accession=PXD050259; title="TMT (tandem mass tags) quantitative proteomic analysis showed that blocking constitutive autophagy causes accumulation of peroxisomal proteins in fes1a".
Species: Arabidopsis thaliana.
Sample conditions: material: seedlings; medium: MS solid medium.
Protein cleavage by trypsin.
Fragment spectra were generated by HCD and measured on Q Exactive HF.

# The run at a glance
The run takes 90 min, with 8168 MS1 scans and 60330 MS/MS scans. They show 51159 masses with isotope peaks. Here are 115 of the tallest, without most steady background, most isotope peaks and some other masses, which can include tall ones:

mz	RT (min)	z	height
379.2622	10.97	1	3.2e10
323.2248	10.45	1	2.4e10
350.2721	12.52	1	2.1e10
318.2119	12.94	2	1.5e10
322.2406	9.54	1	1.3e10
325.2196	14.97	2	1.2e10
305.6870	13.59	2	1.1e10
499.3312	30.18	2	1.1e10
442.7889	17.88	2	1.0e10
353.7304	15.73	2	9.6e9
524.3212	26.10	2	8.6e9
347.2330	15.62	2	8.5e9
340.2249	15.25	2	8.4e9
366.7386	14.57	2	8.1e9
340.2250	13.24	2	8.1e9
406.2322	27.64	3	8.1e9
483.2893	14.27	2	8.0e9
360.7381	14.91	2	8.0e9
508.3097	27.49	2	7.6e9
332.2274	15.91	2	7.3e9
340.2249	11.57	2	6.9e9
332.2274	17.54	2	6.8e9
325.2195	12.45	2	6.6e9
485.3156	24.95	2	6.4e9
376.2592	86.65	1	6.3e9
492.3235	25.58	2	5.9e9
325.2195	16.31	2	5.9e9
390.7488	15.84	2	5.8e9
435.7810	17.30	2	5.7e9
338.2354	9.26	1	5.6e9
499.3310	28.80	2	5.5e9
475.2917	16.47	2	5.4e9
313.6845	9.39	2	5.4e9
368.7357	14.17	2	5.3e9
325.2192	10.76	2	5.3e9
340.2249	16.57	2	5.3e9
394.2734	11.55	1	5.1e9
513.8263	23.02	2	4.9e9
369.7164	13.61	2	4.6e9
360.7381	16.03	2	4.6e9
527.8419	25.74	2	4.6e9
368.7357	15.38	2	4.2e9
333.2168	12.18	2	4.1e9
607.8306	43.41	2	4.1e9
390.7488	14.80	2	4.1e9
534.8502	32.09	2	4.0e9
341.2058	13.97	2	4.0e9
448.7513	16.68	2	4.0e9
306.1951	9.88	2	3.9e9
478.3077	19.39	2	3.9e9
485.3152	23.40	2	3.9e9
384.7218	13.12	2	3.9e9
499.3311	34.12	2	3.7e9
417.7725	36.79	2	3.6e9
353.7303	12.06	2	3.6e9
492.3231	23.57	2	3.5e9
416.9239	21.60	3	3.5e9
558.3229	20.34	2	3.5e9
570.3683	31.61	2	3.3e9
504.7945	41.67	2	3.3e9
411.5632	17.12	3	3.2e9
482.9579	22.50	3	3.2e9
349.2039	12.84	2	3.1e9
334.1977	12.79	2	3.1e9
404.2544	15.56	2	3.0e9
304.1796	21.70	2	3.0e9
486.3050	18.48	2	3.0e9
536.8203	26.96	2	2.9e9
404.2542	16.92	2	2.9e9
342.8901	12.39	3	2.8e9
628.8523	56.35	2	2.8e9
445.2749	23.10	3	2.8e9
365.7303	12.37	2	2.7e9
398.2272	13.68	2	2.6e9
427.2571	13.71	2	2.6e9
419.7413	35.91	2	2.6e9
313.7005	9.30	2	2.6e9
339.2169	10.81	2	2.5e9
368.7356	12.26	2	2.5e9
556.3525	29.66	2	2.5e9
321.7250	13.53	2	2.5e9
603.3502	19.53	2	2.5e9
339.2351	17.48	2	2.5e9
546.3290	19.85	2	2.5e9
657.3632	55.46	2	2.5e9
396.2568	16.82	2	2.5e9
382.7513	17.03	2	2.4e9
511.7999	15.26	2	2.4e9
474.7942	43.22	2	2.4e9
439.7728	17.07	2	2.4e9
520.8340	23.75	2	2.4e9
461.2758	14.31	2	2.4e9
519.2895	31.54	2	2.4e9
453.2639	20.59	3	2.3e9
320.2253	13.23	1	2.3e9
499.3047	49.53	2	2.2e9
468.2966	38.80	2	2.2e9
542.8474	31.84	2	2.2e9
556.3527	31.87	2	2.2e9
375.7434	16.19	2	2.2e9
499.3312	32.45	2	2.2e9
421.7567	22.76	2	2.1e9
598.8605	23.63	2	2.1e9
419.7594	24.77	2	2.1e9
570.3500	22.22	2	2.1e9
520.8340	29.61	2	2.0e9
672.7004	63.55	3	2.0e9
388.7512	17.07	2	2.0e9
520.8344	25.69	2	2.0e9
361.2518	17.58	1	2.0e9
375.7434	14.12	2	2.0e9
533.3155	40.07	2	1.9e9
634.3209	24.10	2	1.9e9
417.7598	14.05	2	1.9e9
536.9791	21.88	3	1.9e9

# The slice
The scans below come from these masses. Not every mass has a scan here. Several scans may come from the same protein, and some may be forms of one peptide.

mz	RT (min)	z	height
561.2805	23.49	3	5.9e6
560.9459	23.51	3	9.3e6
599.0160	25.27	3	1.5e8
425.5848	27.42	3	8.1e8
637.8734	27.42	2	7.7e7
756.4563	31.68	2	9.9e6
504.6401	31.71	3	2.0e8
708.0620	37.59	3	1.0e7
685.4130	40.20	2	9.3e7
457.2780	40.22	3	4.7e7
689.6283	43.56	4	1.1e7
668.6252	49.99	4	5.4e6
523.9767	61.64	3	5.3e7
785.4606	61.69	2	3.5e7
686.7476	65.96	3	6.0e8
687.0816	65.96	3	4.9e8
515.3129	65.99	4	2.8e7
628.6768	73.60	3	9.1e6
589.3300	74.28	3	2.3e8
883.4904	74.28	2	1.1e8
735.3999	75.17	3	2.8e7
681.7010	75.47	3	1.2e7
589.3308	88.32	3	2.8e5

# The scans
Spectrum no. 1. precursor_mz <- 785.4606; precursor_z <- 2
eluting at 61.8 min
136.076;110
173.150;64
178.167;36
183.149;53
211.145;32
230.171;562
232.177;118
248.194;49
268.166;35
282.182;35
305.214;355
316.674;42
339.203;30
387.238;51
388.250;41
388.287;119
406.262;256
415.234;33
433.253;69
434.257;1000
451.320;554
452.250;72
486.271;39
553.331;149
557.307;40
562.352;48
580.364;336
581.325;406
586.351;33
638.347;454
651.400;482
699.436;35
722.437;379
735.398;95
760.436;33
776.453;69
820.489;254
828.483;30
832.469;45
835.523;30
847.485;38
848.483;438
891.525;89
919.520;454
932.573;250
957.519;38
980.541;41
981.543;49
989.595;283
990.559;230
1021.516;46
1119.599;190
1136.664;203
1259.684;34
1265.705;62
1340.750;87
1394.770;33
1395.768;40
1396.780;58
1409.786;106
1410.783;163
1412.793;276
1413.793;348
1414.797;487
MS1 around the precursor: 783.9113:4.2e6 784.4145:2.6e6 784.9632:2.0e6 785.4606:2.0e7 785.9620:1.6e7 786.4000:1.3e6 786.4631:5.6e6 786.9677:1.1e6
Potential peptides: {"[+304.2071]-EFGPLAAEK[+304.2071]": 0.99}
Source protein: aspartate-semialdehyde dehydrogenase (Q9LQU9)
Peaks accounted for: 451.320 y1, 580.364 y2, 651.400 y3, 722.437 y4, 835.523 y5, 932.573 y6, 989.595 y7, 1136.664 y8, 434.257 b1, 581.325 b2, 638.347 b3, 735.398 b4, 848.483 b5, 919.520 b6, 990.559 b7, 1119.599 b8, 562.352 y2-18, 406.262 a1, 553.331 a2, 820.489 a5, 891.525 a6, 776.453 prec-18^2+, 183.149 int(PL-28), 211.145 int(PL), 268.166 int(GPL), 282.182 int(PLA), 339.203 int(GPLA), 415.234 int(FGPL), 305.214 cleaved tag

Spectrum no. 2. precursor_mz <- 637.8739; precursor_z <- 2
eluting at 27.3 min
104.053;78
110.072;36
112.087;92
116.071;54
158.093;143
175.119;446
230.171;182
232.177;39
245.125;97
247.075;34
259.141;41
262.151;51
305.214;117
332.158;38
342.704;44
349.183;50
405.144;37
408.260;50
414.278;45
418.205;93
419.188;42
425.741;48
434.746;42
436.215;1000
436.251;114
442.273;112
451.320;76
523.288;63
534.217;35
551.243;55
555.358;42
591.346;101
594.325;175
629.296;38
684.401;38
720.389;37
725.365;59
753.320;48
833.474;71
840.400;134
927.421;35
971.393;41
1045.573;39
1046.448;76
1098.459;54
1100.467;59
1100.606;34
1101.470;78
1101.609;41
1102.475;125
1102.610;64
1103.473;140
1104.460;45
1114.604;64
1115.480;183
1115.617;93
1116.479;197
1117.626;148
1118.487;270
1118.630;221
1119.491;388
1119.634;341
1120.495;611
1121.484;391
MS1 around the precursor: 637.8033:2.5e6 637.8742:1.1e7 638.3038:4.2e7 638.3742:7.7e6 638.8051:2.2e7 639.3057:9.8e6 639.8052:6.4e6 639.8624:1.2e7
Potential peptides: {"[+304.2071]-HIETTLTR": 0.98}
Source protein: Heat shock 70 kDa protein 6, chloroplastic (HSP70-6, Q9STW6) (or a close relative)
Peaks accounted for: 175.119 y1, 591.346 y5, 720.389 y6, 833.474 y7, 442.273 b1, 555.358 b2, 684.401 b3, 158.093 y1-17, 259.141 y2-17, 434.746 b5-18^2+, 414.278 a1, 110.072 immonium H, 112.087 immonium R-17, 305.214 cleaved tag
Further peaks fit a co-eluting peptide: [+304.2071]-MSAMDSSSR (2+), giving 262.151 y2, 349.183 y3, 436.215 y4, 523.288 b2, 551.243 y5, 594.325 b3, 725.365 b4, 753.320 y7, 927.421 b6

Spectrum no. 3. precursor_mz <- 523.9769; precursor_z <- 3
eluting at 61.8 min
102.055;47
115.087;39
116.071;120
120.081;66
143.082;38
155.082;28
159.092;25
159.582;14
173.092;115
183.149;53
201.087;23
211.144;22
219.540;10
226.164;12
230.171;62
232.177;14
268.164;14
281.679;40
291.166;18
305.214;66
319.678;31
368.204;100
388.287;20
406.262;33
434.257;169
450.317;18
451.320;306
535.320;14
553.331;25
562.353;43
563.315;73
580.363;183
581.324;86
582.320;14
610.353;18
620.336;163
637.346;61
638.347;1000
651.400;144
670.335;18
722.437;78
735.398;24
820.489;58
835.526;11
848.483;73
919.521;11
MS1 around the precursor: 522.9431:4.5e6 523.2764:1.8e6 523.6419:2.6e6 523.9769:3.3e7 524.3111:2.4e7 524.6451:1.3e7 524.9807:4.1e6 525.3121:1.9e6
The same neutral mass as scan 1, at another charge and at about the same time. Recurring here: that scan's b4, b5, b6, y1, y2, y3, y4 and y5.
Potential peptides: {"[+304.2071]-EFGPLAAEK[+304.2071]": 0.99}
Source protein: aspartate-semialdehyde dehydrogenase (Q9LQU9)
Peaks accounted for: 451.320 y1, 226.164 y1^2+, 580.363 y2, 651.400 y3, 722.437 y4, 835.526 y5, 434.257 b1, 581.324 b2, 638.347 b3, 735.398 b4, 848.483 b5, 919.521 b6, 562.353 y2-18, 281.679 y2-18^2+, 563.315 b2-18, 620.336 b3-18, 406.262 a1, 553.331 a2, 610.353 a3, 820.489 a5, 115.087 int(AA-28), 143.082 int(AA), 155.082 int(GP), 173.092 int(AE-28), 183.149 int(PL-28), 201.087 int(AE), 211.144 int(PL), 268.164 int(GPL), 102.055 immonium E, 120.081 immonium F, 305.214 cleaved tag

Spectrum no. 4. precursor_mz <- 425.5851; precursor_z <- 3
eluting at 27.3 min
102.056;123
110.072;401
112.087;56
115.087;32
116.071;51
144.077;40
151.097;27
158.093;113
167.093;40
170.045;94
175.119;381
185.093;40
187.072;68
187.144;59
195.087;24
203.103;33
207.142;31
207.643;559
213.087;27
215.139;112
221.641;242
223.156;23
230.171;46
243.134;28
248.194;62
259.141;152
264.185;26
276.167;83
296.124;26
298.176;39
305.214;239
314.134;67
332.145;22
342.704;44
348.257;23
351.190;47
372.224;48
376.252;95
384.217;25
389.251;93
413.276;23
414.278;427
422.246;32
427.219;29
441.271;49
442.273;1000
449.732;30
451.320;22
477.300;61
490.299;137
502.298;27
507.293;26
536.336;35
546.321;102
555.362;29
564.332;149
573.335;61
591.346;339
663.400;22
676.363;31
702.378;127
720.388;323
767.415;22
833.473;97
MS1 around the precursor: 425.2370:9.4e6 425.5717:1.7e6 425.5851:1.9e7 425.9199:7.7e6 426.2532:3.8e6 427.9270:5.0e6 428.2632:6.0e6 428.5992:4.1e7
The same neutral mass as scan 2, at another charge and at about the same time. Shared peaks include that scan's b1, b2, y1, y5, y6 and y7.
Potential peptides: {"[+304.2071]-HIETTLTR": 0.99}
Source protein: Heat shock 70 kDa protein 6, chloroplastic (HSP70-6, Q9STW6) (or a close relative)
Peaks accounted for: 175.119 y1, 276.167 y2, 389.251 y3, 490.299 y4, 591.346 y5, 720.388 y6, 833.473 y7, 442.273 b1, 221.641 b1^2+, 555.362 b2, 342.704 b3^2+, 158.093 y1-17, 259.141 y2-17, 372.224 y3-17, 573.335 y5-18, 702.378 y6-18, 414.278 a1, 185.093 int(TT-18), 187.144 int(TL-28), 203.103 int(TT), 215.139 int(TL), 243.134 int(IE), 314.134 int(ETT-18), 332.145 int(ETT), 102.056 immonium E, 110.072 immonium H, 112.087 immonium R-17, 305.214 cleaved tag

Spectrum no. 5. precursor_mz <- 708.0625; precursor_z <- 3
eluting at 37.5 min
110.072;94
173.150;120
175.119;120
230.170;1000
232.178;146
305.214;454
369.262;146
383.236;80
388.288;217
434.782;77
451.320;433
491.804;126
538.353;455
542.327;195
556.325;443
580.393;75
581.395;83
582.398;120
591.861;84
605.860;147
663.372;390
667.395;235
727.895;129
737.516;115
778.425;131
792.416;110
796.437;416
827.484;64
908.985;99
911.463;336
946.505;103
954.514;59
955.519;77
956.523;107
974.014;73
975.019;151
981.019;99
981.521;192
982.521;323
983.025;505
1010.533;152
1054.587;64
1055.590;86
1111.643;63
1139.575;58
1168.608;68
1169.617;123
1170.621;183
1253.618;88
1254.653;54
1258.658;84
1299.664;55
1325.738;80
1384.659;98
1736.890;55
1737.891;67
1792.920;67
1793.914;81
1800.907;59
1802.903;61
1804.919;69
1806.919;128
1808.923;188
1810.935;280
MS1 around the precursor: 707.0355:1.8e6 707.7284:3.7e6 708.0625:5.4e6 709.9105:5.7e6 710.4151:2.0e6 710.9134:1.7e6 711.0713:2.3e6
Potential peptides: {"[+304.2071]-K[+304.2071]MNEVDEESK[+304.2071] at M+1": 0.99}
Source protein: Heat shock 70 kDa protein 6, chloroplastic (HSP70-6, Q9STW6)
Peaks accounted for: 451.320 y1, 538.353 y2, 667.395 y3, 796.437 y4, 911.463 y5, 1010.533 y6, 1139.575 y7, 1253.618 y8, 1384.659 y9, 737.516 b1, 369.262 b1^2+, 434.782 b2^2+, 491.804 b3^2+, 1111.643 b4, 556.325 b4^2+, 605.860 b5^2+, 1325.738 b6, 663.372 b6^2+, 727.895 b7^2+, 792.416 b8^2+, 778.425 y4-18, 305.214 cleaved tag

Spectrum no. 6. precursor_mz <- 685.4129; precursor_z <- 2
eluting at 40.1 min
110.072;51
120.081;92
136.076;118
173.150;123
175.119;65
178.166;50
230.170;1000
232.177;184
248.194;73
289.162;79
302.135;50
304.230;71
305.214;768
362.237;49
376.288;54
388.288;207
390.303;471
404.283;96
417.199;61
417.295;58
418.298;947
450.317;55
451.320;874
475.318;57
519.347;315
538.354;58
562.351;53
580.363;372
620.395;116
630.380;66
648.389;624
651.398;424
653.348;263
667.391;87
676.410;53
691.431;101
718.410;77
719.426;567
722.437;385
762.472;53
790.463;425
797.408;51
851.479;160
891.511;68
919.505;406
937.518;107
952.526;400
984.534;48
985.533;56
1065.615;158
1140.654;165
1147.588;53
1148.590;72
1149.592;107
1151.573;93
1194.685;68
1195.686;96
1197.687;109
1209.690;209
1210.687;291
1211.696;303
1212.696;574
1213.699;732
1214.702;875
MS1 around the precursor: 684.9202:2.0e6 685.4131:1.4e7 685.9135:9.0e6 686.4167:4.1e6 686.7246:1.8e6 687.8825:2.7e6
Potential peptides: {"[+304.2071]-LTEAAEK[+304.2071]": 0.99}
Source protein: Heat shock 70 kDa protein 6, chloroplastic (HSP70-6, Q9STW6) (or a close relative)
Peaks accounted for: 451.320 y1, 580.363 y2, 651.398 y3, 722.437 y4, 851.479 y5, 952.526 y6, 418.298 b1, 519.347 b2, 648.389 b3, 719.426 b4, 790.463 b5, 919.505 b6, 562.351 y2-18, 630.380 b3-18, 390.303 a1, 620.395 a3, 691.431 a4, 762.472 a5, 891.511 a6, 676.410 prec-18^2+, 302.135 int(TEA), 305.214 cleaved tag

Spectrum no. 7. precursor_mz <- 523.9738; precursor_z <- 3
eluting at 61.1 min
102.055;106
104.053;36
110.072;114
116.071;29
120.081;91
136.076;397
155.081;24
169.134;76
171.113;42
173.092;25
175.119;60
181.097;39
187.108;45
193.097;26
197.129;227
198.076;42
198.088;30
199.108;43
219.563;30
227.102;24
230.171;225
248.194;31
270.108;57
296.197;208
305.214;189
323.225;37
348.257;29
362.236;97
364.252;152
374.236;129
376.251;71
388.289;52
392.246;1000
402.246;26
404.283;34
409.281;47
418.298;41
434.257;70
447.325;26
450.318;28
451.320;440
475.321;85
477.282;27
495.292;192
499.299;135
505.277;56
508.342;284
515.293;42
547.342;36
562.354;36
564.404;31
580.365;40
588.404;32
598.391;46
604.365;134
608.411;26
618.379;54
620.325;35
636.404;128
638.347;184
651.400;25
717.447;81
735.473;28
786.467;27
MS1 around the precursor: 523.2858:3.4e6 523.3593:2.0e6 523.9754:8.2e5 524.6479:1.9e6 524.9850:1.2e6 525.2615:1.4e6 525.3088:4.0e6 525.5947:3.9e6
The same neutral mass as scan 1, in a different charge state. The peaks in common include scan 1's b1, b3, y1, y2 and y3.
Potential peptides: {"[+304.2071]-EFGPLAAEK[+304.2071]": 0.99}
Source protein: aspartate-semialdehyde dehydrogenase (Q9LQU9)
Peaks accounted for: 451.320 y1, 580.365 y2, 651.400 y3, 434.257 b1, 638.347 b3, 562.354 y2-18, 102.055 immonium E, 120.081 immonium F, 305.214 cleaved tag

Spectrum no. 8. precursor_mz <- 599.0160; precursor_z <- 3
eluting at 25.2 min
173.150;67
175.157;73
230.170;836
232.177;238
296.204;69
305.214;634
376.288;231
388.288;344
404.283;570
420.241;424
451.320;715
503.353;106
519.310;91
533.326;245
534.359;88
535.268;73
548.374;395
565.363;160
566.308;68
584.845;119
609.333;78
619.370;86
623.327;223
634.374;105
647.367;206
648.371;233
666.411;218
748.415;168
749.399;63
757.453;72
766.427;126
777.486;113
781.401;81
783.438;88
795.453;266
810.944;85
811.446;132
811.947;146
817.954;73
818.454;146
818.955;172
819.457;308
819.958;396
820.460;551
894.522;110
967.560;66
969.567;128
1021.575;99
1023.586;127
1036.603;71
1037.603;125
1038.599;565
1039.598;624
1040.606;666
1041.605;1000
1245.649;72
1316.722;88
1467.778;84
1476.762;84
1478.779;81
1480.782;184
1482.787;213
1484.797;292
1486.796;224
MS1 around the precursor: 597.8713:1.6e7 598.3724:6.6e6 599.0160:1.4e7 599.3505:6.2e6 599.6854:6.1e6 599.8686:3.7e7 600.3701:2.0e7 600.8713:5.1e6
Potential peptides: {"[+304.2071]-VVRDENNNVK[+304.2071]": 0.90}
Source protein: Heat shock 70 kDa protein 6, chloroplastic (HSP70-6, Q9STW6)
Peaks accounted for: 451.320 y1, 404.283 b1, 503.353 b2, 566.308 b7^2+, 1245.649 b8, 623.327 b8^2+, 757.453 b4-17, 376.288 a1, 305.214 cleaved tag

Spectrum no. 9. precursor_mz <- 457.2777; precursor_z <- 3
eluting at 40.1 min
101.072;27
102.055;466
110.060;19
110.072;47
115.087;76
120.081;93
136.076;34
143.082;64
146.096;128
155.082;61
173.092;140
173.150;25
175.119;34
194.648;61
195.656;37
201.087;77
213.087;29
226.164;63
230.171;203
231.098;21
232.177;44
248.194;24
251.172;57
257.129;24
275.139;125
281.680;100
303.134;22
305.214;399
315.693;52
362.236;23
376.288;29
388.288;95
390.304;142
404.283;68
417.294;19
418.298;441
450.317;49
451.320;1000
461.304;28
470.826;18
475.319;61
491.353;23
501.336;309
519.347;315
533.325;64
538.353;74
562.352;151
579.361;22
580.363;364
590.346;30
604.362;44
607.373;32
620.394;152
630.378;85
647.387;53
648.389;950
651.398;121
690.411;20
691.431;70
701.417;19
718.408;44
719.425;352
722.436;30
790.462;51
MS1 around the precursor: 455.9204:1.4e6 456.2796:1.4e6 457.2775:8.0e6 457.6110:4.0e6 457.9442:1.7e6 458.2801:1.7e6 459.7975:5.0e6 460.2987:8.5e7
Same neutral mass as scan 6, in a different charge state and at about the same time. Recurring here: that scan's b2, b3, b4, b5, y1, y2, y3 and y4.
Potential peptides: {"[+304.2071]-LTEAAEK[+304.2071]": 0.99}
Source protein: Heat shock 70 kDa protein 6, chloroplastic (HSP70-6, Q9STW6) (or a close relative)
Peaks accounted for: 451.320 y1, 226.164 y1^2+, 580.363 y2, 651.398 y3, 722.436 y4, 418.298 b1, 519.347 b2, 648.389 b3, 719.425 b4, 790.462 b5, 562.352 y2-18, 281.680 y2-18^2+, 501.336 b2-18, 630.378 b3-18, 701.417 b4-18, 390.304 a1, 491.353 a2, 620.394 a3, 691.431 a4, 115.087 int(AA-28), 143.082 int(AA), 173.092 int(EA-28), 201.087 int(EA), 213.087 int(TE-18), 231.098 int(TE), 102.055 immonium E, 305.214 cleaved tag

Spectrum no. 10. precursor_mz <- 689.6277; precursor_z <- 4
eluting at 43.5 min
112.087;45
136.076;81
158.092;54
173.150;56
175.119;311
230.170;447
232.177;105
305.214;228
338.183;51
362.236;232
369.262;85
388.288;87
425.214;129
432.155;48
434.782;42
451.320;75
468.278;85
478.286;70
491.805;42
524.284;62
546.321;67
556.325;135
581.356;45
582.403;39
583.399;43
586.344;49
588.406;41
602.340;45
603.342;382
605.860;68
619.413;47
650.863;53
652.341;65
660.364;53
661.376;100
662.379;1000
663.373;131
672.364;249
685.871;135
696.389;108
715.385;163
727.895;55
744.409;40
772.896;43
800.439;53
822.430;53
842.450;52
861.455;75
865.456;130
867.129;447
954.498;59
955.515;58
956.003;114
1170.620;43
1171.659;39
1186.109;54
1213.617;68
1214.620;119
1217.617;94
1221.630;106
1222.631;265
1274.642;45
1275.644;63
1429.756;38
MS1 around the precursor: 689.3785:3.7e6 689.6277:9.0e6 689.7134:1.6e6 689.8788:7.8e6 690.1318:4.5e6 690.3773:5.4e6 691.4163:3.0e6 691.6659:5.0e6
Potential peptides: {"[+304.2071]-K[+304.2071]MNEVDEESK[+304.2071]QVSYR at M+1": 0.99}
Source protein: Heat shock 70 kDa protein 6, chloroplastic (HSP70-6, Q9STW6)
Peaks accounted for: 175.119 y1, 338.183 y2, 425.214 y3, 524.284 y4, 652.341 y5, 586.344 y7^2+, 650.863 y8^2+, 1429.756 y9, 715.385 y9^2+, 772.896 y10^2+, 822.430 y11^2+, 369.262 b1^2+, 434.782 b2^2+, 491.805 b3^2+, 556.325 b4^2+, 605.860 b5^2+, 663.373 b6^2+, 727.895 b7^2+, 744.409 b11^3+, 158.092 y1-17, 112.087 immonium R-17, 136.076 immonium Y, 305.214 cleaved tag

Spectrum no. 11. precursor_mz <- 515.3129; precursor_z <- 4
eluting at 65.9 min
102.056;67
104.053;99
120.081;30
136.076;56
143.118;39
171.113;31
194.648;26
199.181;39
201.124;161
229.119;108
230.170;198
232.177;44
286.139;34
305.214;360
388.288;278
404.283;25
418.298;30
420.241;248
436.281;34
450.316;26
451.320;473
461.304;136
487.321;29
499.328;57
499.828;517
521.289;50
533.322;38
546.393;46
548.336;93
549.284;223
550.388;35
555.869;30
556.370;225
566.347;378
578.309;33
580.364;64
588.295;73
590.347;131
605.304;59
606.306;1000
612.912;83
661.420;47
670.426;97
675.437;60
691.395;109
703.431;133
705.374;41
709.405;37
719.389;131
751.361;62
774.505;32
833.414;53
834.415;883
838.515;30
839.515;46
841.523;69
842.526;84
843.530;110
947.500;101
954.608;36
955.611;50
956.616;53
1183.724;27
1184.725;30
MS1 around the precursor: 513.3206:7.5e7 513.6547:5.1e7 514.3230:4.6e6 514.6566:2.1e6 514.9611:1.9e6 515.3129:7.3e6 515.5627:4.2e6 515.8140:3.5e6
Potential peptides: {"[+304.2071]-DEGIDLLK[+304.2071]DK[+304.2071]": 0.99}
Source protein: Heat shock 70 kDa protein 6, chloroplastic (HSP70-6, Q9STW6) (or a close relative)
Peaks accounted for: 451.320 y1, 566.347 y2, 499.828 y3^2+, 556.370 y4^2+, 612.912 y5^2+, 670.426 y6^2+, 420.241 b1, 549.284 b2, 606.306 b3, 719.389 b4, 834.415 b5, 947.500 b6, 548.336 y2-18, 661.420 y6-18^2+, 588.295 b3-18, 521.289 a2, 578.309 a3, 691.395 a4, 143.118 int(GI-28), 171.113 int(GI), 201.124 int(ID-28), 229.119 int(ID), 286.139 int(GID), 546.393 int(LK[+304.2071]), 774.505 int(DLLK[+304.2071]), 102.056 immonium E, 305.214 cleaved tag

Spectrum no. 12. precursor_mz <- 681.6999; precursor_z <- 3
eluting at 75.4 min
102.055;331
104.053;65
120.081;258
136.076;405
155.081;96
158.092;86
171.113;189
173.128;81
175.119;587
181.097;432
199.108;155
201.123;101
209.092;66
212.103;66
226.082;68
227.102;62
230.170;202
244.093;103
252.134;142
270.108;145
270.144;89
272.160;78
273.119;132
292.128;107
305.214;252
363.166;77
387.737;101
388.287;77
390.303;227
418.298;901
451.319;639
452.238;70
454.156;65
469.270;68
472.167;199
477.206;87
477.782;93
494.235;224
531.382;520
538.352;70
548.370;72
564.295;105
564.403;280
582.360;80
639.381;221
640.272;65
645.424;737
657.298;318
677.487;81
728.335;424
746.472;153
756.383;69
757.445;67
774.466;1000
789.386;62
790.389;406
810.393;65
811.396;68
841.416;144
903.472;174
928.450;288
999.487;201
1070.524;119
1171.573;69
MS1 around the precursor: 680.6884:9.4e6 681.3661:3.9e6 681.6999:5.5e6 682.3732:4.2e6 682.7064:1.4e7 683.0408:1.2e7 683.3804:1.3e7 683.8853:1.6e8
Potential peptides: {"[+304.2071]-IINEPTAASLAYGFDR at M+1": 0.99}
Source protein: Heat shock 70 kDa protein 6, chloroplastic (HSP70-6, Q9STW6)
Peaks accounted for: 175.119 y1, 494.235 y4, 657.298 y5, 728.335 y6, 841.416 y7, 928.450 y8, 999.487 y9, 1070.524 y10, 1171.573 y11, 418.298 b1, 531.382 b2, 645.424 b3, 774.466 b4, 158.092 y1-17, 273.119 y2-17, 477.206 y4-17, 640.272 y5-17, 757.445 b4-17, 390.303 a1, 746.472 a4, 171.113 int(PT-28), 173.128 int(SL-28), 181.097 int(PT-18), 199.108 int(PT), 201.123 int(SL), 209.092 int(EP-18), 226.082 int(NE-18), 227.102 int(EP), 244.093 int(NE), 252.134 int(PTA-18), 270.144 int(PTA), 272.160 int(ASL), 292.128 int(AYG), 102.055 immonium E, 120.081 immonium F, 136.076 immonium Y, 305.214 cleaved tag

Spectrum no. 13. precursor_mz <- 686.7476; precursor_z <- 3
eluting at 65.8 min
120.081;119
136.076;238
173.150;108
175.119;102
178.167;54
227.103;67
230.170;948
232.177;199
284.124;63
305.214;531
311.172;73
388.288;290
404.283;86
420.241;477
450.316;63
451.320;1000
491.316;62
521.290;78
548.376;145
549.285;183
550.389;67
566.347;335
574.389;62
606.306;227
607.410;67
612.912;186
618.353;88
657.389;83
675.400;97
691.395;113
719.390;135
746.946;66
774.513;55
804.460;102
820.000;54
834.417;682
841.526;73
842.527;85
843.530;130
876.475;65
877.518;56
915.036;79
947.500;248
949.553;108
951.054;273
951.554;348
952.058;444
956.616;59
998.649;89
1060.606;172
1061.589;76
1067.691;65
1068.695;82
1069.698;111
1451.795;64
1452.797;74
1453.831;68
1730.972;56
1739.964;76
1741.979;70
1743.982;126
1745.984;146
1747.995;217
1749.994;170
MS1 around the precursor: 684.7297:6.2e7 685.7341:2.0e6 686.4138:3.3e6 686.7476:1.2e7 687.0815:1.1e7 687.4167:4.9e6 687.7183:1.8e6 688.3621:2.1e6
The same neutral mass as scan 11, at another charge and at about the same time. The peaks in common include scan 11's b2, b3, b4, b5, b6, y1, y2 and y5^2+.
Potential peptides: {"[+304.2071]-DEGIDLLK[+304.2071]DK[+304.2071]": 0.99}
Source protein: Heat shock 70 kDa protein 6, chloroplastic (HSP70-6, Q9STW6) (or a close relative)
Peaks accounted for: 451.320 y1, 566.347 y2, 998.649 y3, 612.912 y5^2+, 820.000 y9^2+, 420.241 b1, 549.285 b2, 606.306 b3, 719.390 b4, 834.417 b5, 947.500 b6, 746.946 b8^2+, 804.460 b9^2+, 491.316 y3-17^2+, 521.290 a2, 691.395 a4, 305.214 cleaved tag

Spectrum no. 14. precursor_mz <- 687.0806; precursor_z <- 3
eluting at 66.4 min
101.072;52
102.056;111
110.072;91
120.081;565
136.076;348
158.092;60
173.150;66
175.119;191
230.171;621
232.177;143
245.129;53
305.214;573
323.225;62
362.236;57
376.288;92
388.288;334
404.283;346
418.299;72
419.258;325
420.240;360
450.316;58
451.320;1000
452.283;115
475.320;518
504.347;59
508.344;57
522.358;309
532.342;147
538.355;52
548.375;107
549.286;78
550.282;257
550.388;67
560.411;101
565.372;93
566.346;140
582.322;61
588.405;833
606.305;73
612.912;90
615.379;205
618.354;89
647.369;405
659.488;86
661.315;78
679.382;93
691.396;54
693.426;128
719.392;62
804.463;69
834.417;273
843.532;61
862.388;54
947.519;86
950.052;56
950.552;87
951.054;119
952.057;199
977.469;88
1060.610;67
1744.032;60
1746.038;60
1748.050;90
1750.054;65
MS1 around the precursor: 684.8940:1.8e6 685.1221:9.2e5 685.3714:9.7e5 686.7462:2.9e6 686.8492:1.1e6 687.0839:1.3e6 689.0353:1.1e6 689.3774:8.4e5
Potential peptides: {"[+304.2071]-DEGIDLLK[+304.2071]DK[+304.2071] at M+1": 0.99}
Source protein: Heat shock 70 kDa protein 6, chloroplastic (HSP70-6, Q9STW6) (or a close relative)
Peaks accounted for: 451.320 y1, 566.346 y2, 612.912 y5^2+, 420.240 b1, 549.286 b2, 606.305 b3, 719.392 b4, 834.417 b5, 804.463 b9^2+, 691.396 a4, 102.056 immonium E, 305.214 cleaved tag

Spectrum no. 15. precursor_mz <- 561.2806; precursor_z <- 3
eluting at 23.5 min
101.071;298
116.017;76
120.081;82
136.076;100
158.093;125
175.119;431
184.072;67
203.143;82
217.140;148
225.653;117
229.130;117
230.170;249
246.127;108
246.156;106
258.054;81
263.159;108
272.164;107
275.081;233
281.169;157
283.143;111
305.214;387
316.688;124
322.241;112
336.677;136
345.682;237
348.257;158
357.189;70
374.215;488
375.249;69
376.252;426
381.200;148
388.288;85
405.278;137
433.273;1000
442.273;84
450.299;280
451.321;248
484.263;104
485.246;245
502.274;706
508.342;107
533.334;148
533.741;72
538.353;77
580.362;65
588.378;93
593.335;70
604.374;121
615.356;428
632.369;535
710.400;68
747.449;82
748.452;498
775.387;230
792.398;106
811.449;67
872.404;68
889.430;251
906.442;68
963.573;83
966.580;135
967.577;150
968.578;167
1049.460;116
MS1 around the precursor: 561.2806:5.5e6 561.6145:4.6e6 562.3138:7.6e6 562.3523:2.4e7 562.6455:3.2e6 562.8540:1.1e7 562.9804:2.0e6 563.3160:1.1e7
Potential peptides: {"[+304.2071]-QQAC[+57.0215]NC[+57.0215]IQGAAR at M+1": 0.99}
Source protein: Non-specific lipid-transfer protein 1 (LTP1, Q42589)
Peaks accounted for: 175.119 y1, 246.156 y2, 374.215 y4, 502.274 y5, 615.356 y6, 775.387 y7, 889.430 y8, 1049.460 y9, 433.273 b1, 632.369 b3, 792.398 b4, 906.442 b5, 158.093 y1-17, 229.130 y2-17, 357.189 y4-17, 485.246 y5-17, 872.404 y8-17, 405.278 a1, 533.334 a2, 604.374 a3, 275.081 int(C[+57.0215]N), 101.071 immonium Q, 305.214 cleaved tag

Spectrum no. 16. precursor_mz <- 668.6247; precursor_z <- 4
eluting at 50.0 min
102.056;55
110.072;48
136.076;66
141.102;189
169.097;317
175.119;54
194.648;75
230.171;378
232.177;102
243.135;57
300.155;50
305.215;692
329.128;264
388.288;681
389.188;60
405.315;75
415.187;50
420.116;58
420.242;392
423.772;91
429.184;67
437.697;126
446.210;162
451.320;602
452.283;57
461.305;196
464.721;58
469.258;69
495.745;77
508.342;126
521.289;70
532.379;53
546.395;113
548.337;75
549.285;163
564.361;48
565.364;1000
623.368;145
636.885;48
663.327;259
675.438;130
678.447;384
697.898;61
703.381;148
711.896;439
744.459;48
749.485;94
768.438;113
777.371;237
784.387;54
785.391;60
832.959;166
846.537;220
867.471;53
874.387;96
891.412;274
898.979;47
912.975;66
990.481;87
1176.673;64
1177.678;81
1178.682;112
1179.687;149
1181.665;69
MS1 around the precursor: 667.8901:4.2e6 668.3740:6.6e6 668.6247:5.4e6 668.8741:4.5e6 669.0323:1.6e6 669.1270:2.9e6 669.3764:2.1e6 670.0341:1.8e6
Potential peptides: {"[+304.2071]-DENNNVK[+304.2071]LEC[+57.0215]PAINK[+304.2071] at M+1": 0.99}
Source protein: Heat shock 70 kDa protein 6, chloroplastic (HSP70-6, Q9STW6)
Peaks accounted for: 451.320 y1, 565.364 y2, 678.447 y3, 749.485 y4, 846.537 y5, 423.772 y5^2+, 420.242 b1, 549.285 b2, 663.327 b3, 777.371 b4, 891.412 b5, 990.481 b6, 711.896 b7^2+, 768.438 b8^2+, 832.959 b9^2+, 912.975 b10^2+, 548.337 y2-17, 874.387 b5-17, 703.381 b7-17^2+, 521.289 a2, 141.102 int(PA-28), 169.097 int(PA), 243.135 int(LE), 329.128 int(C[+57.0215]PA), 532.379 int(VK[+304.2071]), 546.395 int(K[+304.2071]L), 675.438 int(K[+304.2071]LE), 102.056 immonium E, 305.215 cleaved tag

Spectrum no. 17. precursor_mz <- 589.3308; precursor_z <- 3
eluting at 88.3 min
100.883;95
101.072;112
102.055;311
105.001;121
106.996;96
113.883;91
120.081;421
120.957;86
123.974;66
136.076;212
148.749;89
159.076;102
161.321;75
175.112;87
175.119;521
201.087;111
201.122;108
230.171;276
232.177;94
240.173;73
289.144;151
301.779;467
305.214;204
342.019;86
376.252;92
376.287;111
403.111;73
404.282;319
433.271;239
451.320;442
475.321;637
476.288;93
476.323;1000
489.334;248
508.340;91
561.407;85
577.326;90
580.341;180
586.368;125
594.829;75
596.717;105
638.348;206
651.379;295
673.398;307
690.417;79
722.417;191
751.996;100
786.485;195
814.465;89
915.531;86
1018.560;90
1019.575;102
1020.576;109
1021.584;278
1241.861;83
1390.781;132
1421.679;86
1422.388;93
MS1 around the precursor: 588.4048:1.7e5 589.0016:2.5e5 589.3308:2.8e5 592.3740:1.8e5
Potential peptides: {"[+304.2071]-QFAAEEISAQVLR": 0.99}
Source protein: Heat shock 70 kDa protein 6, chloroplastic (HSP70-6, Q9STW6) (or a close relative)
Peaks accounted for: 175.119 y1, 586.368 y5, 673.398 y6, 786.485 y7, 915.531 y8, 433.271 b1, 580.341 b2, 651.379 b3, 722.417 b4, 101.072 immonium Q, 102.055 immonium E, 120.081 immonium F, 305.214 cleaved tag

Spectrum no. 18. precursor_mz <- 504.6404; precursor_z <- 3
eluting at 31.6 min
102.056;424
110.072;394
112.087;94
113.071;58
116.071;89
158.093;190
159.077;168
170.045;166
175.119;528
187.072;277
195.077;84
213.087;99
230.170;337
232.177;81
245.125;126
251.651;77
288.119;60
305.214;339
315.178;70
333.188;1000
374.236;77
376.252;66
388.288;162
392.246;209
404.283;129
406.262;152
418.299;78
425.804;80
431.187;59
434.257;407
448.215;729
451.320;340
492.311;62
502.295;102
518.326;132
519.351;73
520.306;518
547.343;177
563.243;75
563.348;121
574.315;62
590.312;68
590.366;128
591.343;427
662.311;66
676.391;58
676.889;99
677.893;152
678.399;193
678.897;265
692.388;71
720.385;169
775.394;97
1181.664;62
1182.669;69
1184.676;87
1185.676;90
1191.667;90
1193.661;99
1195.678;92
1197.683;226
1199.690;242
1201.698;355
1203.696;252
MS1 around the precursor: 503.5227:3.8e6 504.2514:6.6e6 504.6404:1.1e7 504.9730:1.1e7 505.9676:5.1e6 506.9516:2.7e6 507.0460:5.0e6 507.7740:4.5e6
Potential peptides: {"[+304.2071]-K[+304.2071]LVDDASR": 0.99}
Source protein: Heat shock 70 kDa protein 6, chloroplastic (HSP70-6, Q9STW6) (or a close relative)
Peaks accounted for: 175.119 y1, 333.188 y3, 448.215 y4, 563.243 y5, 662.311 y6, 775.394 y7, 425.804 b2^2+, 590.366 b5^2+, 158.093 y1-17, 245.125 y2-17, 315.178 y3-18, 431.187 y4-17, 112.087 immonium R-17, 305.214 cleaved tag

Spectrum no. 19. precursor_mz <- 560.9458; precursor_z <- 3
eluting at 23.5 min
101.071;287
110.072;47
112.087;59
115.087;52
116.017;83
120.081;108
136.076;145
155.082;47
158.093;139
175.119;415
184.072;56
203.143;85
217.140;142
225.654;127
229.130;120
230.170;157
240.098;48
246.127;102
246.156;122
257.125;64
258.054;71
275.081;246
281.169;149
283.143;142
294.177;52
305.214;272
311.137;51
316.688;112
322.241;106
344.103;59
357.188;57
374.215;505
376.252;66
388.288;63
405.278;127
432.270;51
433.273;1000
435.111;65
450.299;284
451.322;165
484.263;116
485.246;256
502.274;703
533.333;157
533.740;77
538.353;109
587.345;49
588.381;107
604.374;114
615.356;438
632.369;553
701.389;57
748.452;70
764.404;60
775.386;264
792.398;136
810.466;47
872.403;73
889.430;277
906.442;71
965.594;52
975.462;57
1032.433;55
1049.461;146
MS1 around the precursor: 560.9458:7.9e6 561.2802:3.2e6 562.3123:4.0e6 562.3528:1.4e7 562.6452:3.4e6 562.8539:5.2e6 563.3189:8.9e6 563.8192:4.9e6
Potential peptides: {"[+304.2071]-QQAC[+57.0215]NC[+57.0215]IQGAAR": 0.99}
Source protein: Non-specific lipid-transfer protein 1 (LTP1, Q42589)
Peaks accounted for: 175.119 y1, 246.156 y2, 374.215 y4, 502.274 y5, 615.356 y6, 775.386 y7, 889.430 y8, 1049.461 y9, 433.273 b1, 632.369 b3, 792.398 b4, 906.442 b5, 158.093 y1-17, 229.130 y2-17, 357.188 y4-17, 485.246 y5-17, 872.403 y8-17, 1032.433 y9-17, 405.278 a1, 533.333 a2, 604.374 a3, 764.404 a4, 257.125 int(QGA), 275.081 int(C[+57.0215]N), 435.111 int(C[+57.0215]NC[+57.0215]), 101.071 immonium Q, 112.087 immonium R-17, 305.214 cleaved tag

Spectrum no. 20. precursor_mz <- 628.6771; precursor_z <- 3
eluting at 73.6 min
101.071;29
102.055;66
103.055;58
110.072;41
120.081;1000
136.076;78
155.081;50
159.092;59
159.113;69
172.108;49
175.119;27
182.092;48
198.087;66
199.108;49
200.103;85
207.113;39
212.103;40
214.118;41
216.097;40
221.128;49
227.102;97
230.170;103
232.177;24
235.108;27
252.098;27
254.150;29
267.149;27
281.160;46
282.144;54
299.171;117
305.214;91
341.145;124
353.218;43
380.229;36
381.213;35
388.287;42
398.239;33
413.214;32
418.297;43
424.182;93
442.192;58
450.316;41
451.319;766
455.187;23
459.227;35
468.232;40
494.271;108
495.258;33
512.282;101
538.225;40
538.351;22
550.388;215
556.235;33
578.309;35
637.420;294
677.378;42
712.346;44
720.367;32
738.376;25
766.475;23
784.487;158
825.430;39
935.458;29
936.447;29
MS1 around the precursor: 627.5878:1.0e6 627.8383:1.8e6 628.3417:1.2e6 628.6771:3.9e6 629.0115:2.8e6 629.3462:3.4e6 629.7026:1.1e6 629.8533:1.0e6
Potential peptides: {"QAVVNPENTFFSVK[+304.2071]": 0.99}
Source protein: Heat shock 70 kDa protein 6, chloroplastic (HSP70-6, Q9STW6) (or a close relative)
Peaks accounted for: 451.319 y1, 550.388 y2, 637.420 y3, 784.487 y4, 200.103 b2, 299.171 b3, 398.239 b4, 512.282 b5, 738.376 b7, 766.475 y4-18, 182.092 b2-18, 281.160 b3-18, 282.144 b3-17, 380.229 b4-18, 381.213 b4-17, 494.271 b5-18, 495.258 b5-17, 720.367 b7-18, 935.458 b9-18, 936.447 b9-17, 101.071 a1, 172.108 a2, 198.087 int(NT-18), 199.108 int(PE-28), 207.113 int(FS-28), 212.103 int(NP), 214.118 int(VN), 216.097 int(NT), 227.102 int(PE), 235.108 int(FS), 341.145 int(NPE), 442.192 int(PENT), 455.187 int(NPEN), 102.055 immonium E, 120.081 immonium F, 305.214 cleaved tag

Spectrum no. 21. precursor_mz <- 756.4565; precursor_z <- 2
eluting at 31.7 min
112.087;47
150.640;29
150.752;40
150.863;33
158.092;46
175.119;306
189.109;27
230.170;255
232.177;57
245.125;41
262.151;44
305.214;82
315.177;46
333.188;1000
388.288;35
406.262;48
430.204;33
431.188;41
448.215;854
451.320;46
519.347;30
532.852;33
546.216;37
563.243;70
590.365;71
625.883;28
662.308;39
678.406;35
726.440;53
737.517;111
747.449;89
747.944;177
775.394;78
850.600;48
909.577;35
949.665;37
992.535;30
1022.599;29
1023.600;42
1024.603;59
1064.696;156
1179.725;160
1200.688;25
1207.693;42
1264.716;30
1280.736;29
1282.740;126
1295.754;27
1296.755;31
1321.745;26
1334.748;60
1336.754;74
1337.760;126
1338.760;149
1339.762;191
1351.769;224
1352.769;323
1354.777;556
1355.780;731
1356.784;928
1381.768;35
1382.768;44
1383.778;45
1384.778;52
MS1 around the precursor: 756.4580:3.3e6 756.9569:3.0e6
The same neutral mass as scan 18, at another charge and at about the same time. Recurring here: scan 18's b5^2+, y1, y3, y4, y5, y6 and y7.
Potential peptides: {"[+304.2071]-K[+304.2071]LVDDASR": 0.99}
Source protein: Heat shock 70 kDa protein 6, chloroplastic (HSP70-6, Q9STW6) (or a close relative)
Peaks accounted for: 175.119 y1, 262.151 y2, 333.188 y3, 448.215 y4, 563.243 y5, 662.308 y6, 775.394 y7, 737.517 b1, 850.600 b2, 949.665 b3, 1064.696 b4, 532.852 b4^2+, 1179.725 b5, 590.365 b5^2+, 625.883 b6^2+, 158.092 y1-17, 245.125 y2-17, 315.177 y3-18, 430.204 y4-18, 431.188 y4-17, 546.216 y5-17, 747.449 prec-18^2+, 747.944 prec-17^2+, 112.087 immonium R-17, 305.214 cleaved tag

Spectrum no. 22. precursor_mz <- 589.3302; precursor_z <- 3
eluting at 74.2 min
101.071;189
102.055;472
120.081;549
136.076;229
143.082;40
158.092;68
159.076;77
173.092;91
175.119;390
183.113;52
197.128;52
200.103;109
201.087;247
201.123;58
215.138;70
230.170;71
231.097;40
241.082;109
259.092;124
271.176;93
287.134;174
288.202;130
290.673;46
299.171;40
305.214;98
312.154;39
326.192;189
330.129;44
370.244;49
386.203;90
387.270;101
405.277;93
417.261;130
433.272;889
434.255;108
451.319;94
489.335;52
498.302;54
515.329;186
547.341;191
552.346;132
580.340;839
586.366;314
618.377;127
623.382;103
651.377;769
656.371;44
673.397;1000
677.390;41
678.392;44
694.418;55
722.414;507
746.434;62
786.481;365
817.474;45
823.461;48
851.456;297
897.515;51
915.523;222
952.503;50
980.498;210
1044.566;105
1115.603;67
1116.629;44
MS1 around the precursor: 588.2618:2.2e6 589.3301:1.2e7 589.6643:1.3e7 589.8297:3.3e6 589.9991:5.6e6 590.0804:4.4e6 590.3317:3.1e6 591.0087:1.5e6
The same precursor as scan 17, but 14 min earlier. Shared peaks include that scan's b2, b3, b4, y1, y5, y6, y7 and y8.
Potential peptides: {"[+304.2071]-QFAAEEISAQVLR": 0.99}
Source protein: Heat shock 70 kDa protein 6, chloroplastic (HSP70-6, Q9STW6) (or a close relative)
Peaks accounted for: 175.119 y1, 288.202 y2, 387.270 y3, 515.329 y4, 586.366 y5, 673.397 y6, 786.481 y7, 915.523 y8, 1044.566 y9, 1115.603 y10, 433.272 b1, 580.340 b2, 651.377 b3, 722.414 b4, 851.456 b5, 980.498 b6, 158.092 y1-17, 271.176 y2-17, 370.244 y3-17, 498.302 y4-17, 656.371 y6-17, 897.515 y8-18, 405.277 a1, 552.346 a2, 623.382 a3, 694.418 a4, 823.461 a5, 952.503 a6, 143.082 int(AA), 159.076 int(SA), 173.092 int(AE-28), 183.113 int(IS-18), 200.103 int(AQ), 201.087 int(AE), 201.123 int(IS), 231.097 int(EE-28), 241.082 int(EE-18), 259.092 int(EE), 287.134 int(SAQ), 299.171 int(AQV), 330.129 int(AEE), 386.203 int(SAQV), 101.071 immonium Q, 102.055 immonium E, 120.081 immonium F, 305.214 cleaved tag

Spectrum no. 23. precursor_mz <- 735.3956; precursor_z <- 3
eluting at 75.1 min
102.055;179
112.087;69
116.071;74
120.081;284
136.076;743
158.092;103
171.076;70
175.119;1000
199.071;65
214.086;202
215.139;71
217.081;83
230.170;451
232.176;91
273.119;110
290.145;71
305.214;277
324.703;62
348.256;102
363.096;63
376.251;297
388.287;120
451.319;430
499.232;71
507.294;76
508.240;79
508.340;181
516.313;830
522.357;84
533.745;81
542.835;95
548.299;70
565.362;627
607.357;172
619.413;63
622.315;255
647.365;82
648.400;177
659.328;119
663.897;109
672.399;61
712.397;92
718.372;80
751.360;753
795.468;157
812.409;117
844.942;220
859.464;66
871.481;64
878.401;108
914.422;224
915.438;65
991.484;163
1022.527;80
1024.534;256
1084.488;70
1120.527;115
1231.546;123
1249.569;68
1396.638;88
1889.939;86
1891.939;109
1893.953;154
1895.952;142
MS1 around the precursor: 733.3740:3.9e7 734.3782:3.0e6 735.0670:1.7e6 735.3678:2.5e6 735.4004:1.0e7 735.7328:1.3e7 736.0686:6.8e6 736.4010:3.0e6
Potential peptides: {"[+304.2071]-AK[+304.2071]FEELC[+57.0215]SDLLDR": 0.90}
Source protein: Heat shock 70 kDa protein 6, chloroplastic (HSP70-6, Q9STW6)
Peaks accounted for: 175.119 y1, 290.145 y2, 516.313 y4, 718.372 y6, 878.401 y7, 991.484 y8, 1120.527 y9, 1249.569 y10, 1396.638 y11, 376.251 b1, 542.835 b4^2+, 607.357 b5^2+, 663.897 b6^2+, 844.942 b9^2+, 158.092 y1-17, 273.119 y2-17, 348.256 a1, 363.096 int(C[+57.0215]SD), 102.055 immonium E, 112.087 immonium R-17, 120.081 immonium F, 305.214 cleaved tag
Further peaks fit a co-eluting peptide: [+304.2071]-AMDEYTSEIFM[+15.9949]GGK[+304.2071] (3+), giving 451.319 y1, 507.294 b2, 508.340 y2, 565.362 y3, 622.315 b3, 712.397 y4, 751.360 b4, 859.464 y5, 914.422 b5, 1231.546 b8

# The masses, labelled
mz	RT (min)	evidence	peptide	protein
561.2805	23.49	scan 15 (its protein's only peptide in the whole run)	[+304.2071]-QQAC[+57.0215]NC[+57.0215]IQGAAR at M+1	LTP1 (rests on one peptide)
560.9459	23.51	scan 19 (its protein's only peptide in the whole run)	[+304.2071]-QQAC[+57.0215]NC[+57.0215]IQGAAR	LTP1 (rests on one peptide)
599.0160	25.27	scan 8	[+304.2071]-VVRDENNNVK[+304.2071]	HSP70-6
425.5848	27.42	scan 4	[+304.2071]-HIETTLTR	HSP70-6 (or a close relative)
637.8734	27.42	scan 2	[+304.2071]-HIETTLTR	HSP70-6 (or a close relative)
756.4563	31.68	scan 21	[+304.2071]-K[+304.2071]LVDDASR	HSP70-6 (or a close relative)
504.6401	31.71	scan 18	[+304.2071]-K[+304.2071]LVDDASR	HSP70-6 (or a close relative)
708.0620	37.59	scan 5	[+304.2071]-K[+304.2071]MNEVDEESK[+304.2071] at M+1	HSP70-6
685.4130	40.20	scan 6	[+304.2071]-LTEAAEK[+304.2071]	HSP70-6 (or a close relative)
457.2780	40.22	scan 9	[+304.2071]-LTEAAEK[+304.2071]	HSP70-6 (or a close relative)
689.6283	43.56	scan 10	[+304.2071]-K[+304.2071]MNEVDEESK[+304.2071]QVSYR at M+1	HSP70-6
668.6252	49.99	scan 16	[+304.2071]-DENNNVK[+304.2071]LEC[+57.0215]PAINK[+304.2071] at M+1	HSP70-6
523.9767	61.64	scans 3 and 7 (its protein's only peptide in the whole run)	[+304.2071]-EFGPLAAEK[+304.2071]	aspartate-semialdehyde dehydrogenase (Q9LQU9) (rests on one peptide)
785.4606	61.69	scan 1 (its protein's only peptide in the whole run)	[+304.2071]-EFGPLAAEK[+304.2071]	aspartate-semialdehyde dehydrogenase (Q9LQU9) (rests on one peptide)
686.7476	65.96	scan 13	[+304.2071]-DEGIDLLK[+304.2071]DK[+304.2071]	HSP70-6 (or a close relative)
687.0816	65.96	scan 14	[+304.2071]-DEGIDLLK[+304.2071]DK[+304.2071] at M+1	HSP70-6 (or a close relative)
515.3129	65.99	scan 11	[+304.2071]-DEGIDLLK[+304.2071]DK[+304.2071]	HSP70-6 (or a close relative)
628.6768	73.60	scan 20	QAVVNPENTFFSVK[+304.2071]	HSP70-6 (or a close relative)
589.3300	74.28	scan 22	[+304.2071]-QFAAEEISAQVLR	HSP70-6 (or a close relative)
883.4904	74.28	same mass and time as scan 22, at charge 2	[+304.2071]-QFAAEEISAQVLR	HSP70-6 (or a close relative)
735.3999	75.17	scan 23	[+304.2071]-AK[+304.2071]FEELC[+57.0215]SDLLDR	HSP70-6
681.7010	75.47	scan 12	[+304.2071]-IINEPTAASLAYGFDR at M+1	HSP70-6
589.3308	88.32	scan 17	[+304.2071]-QFAAEEISAQVLR	HSP70-6 (or a close relative)

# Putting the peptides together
- Scans 2, 4, 5, 6, 8, 9, 10, 11, 12, 13, 14, 16, 17, 18, 20, 21, 22 and 23: 12 peptides of Heat shock 70 kDa protein 6, chloroplastic (HSP70-6, Q9STW6). These scans cover residues 133-146, 152-205, 244-259, 318-327, 333-339 and 366-386 of its 718 residues. 6 of the peptides could also come from a close relative.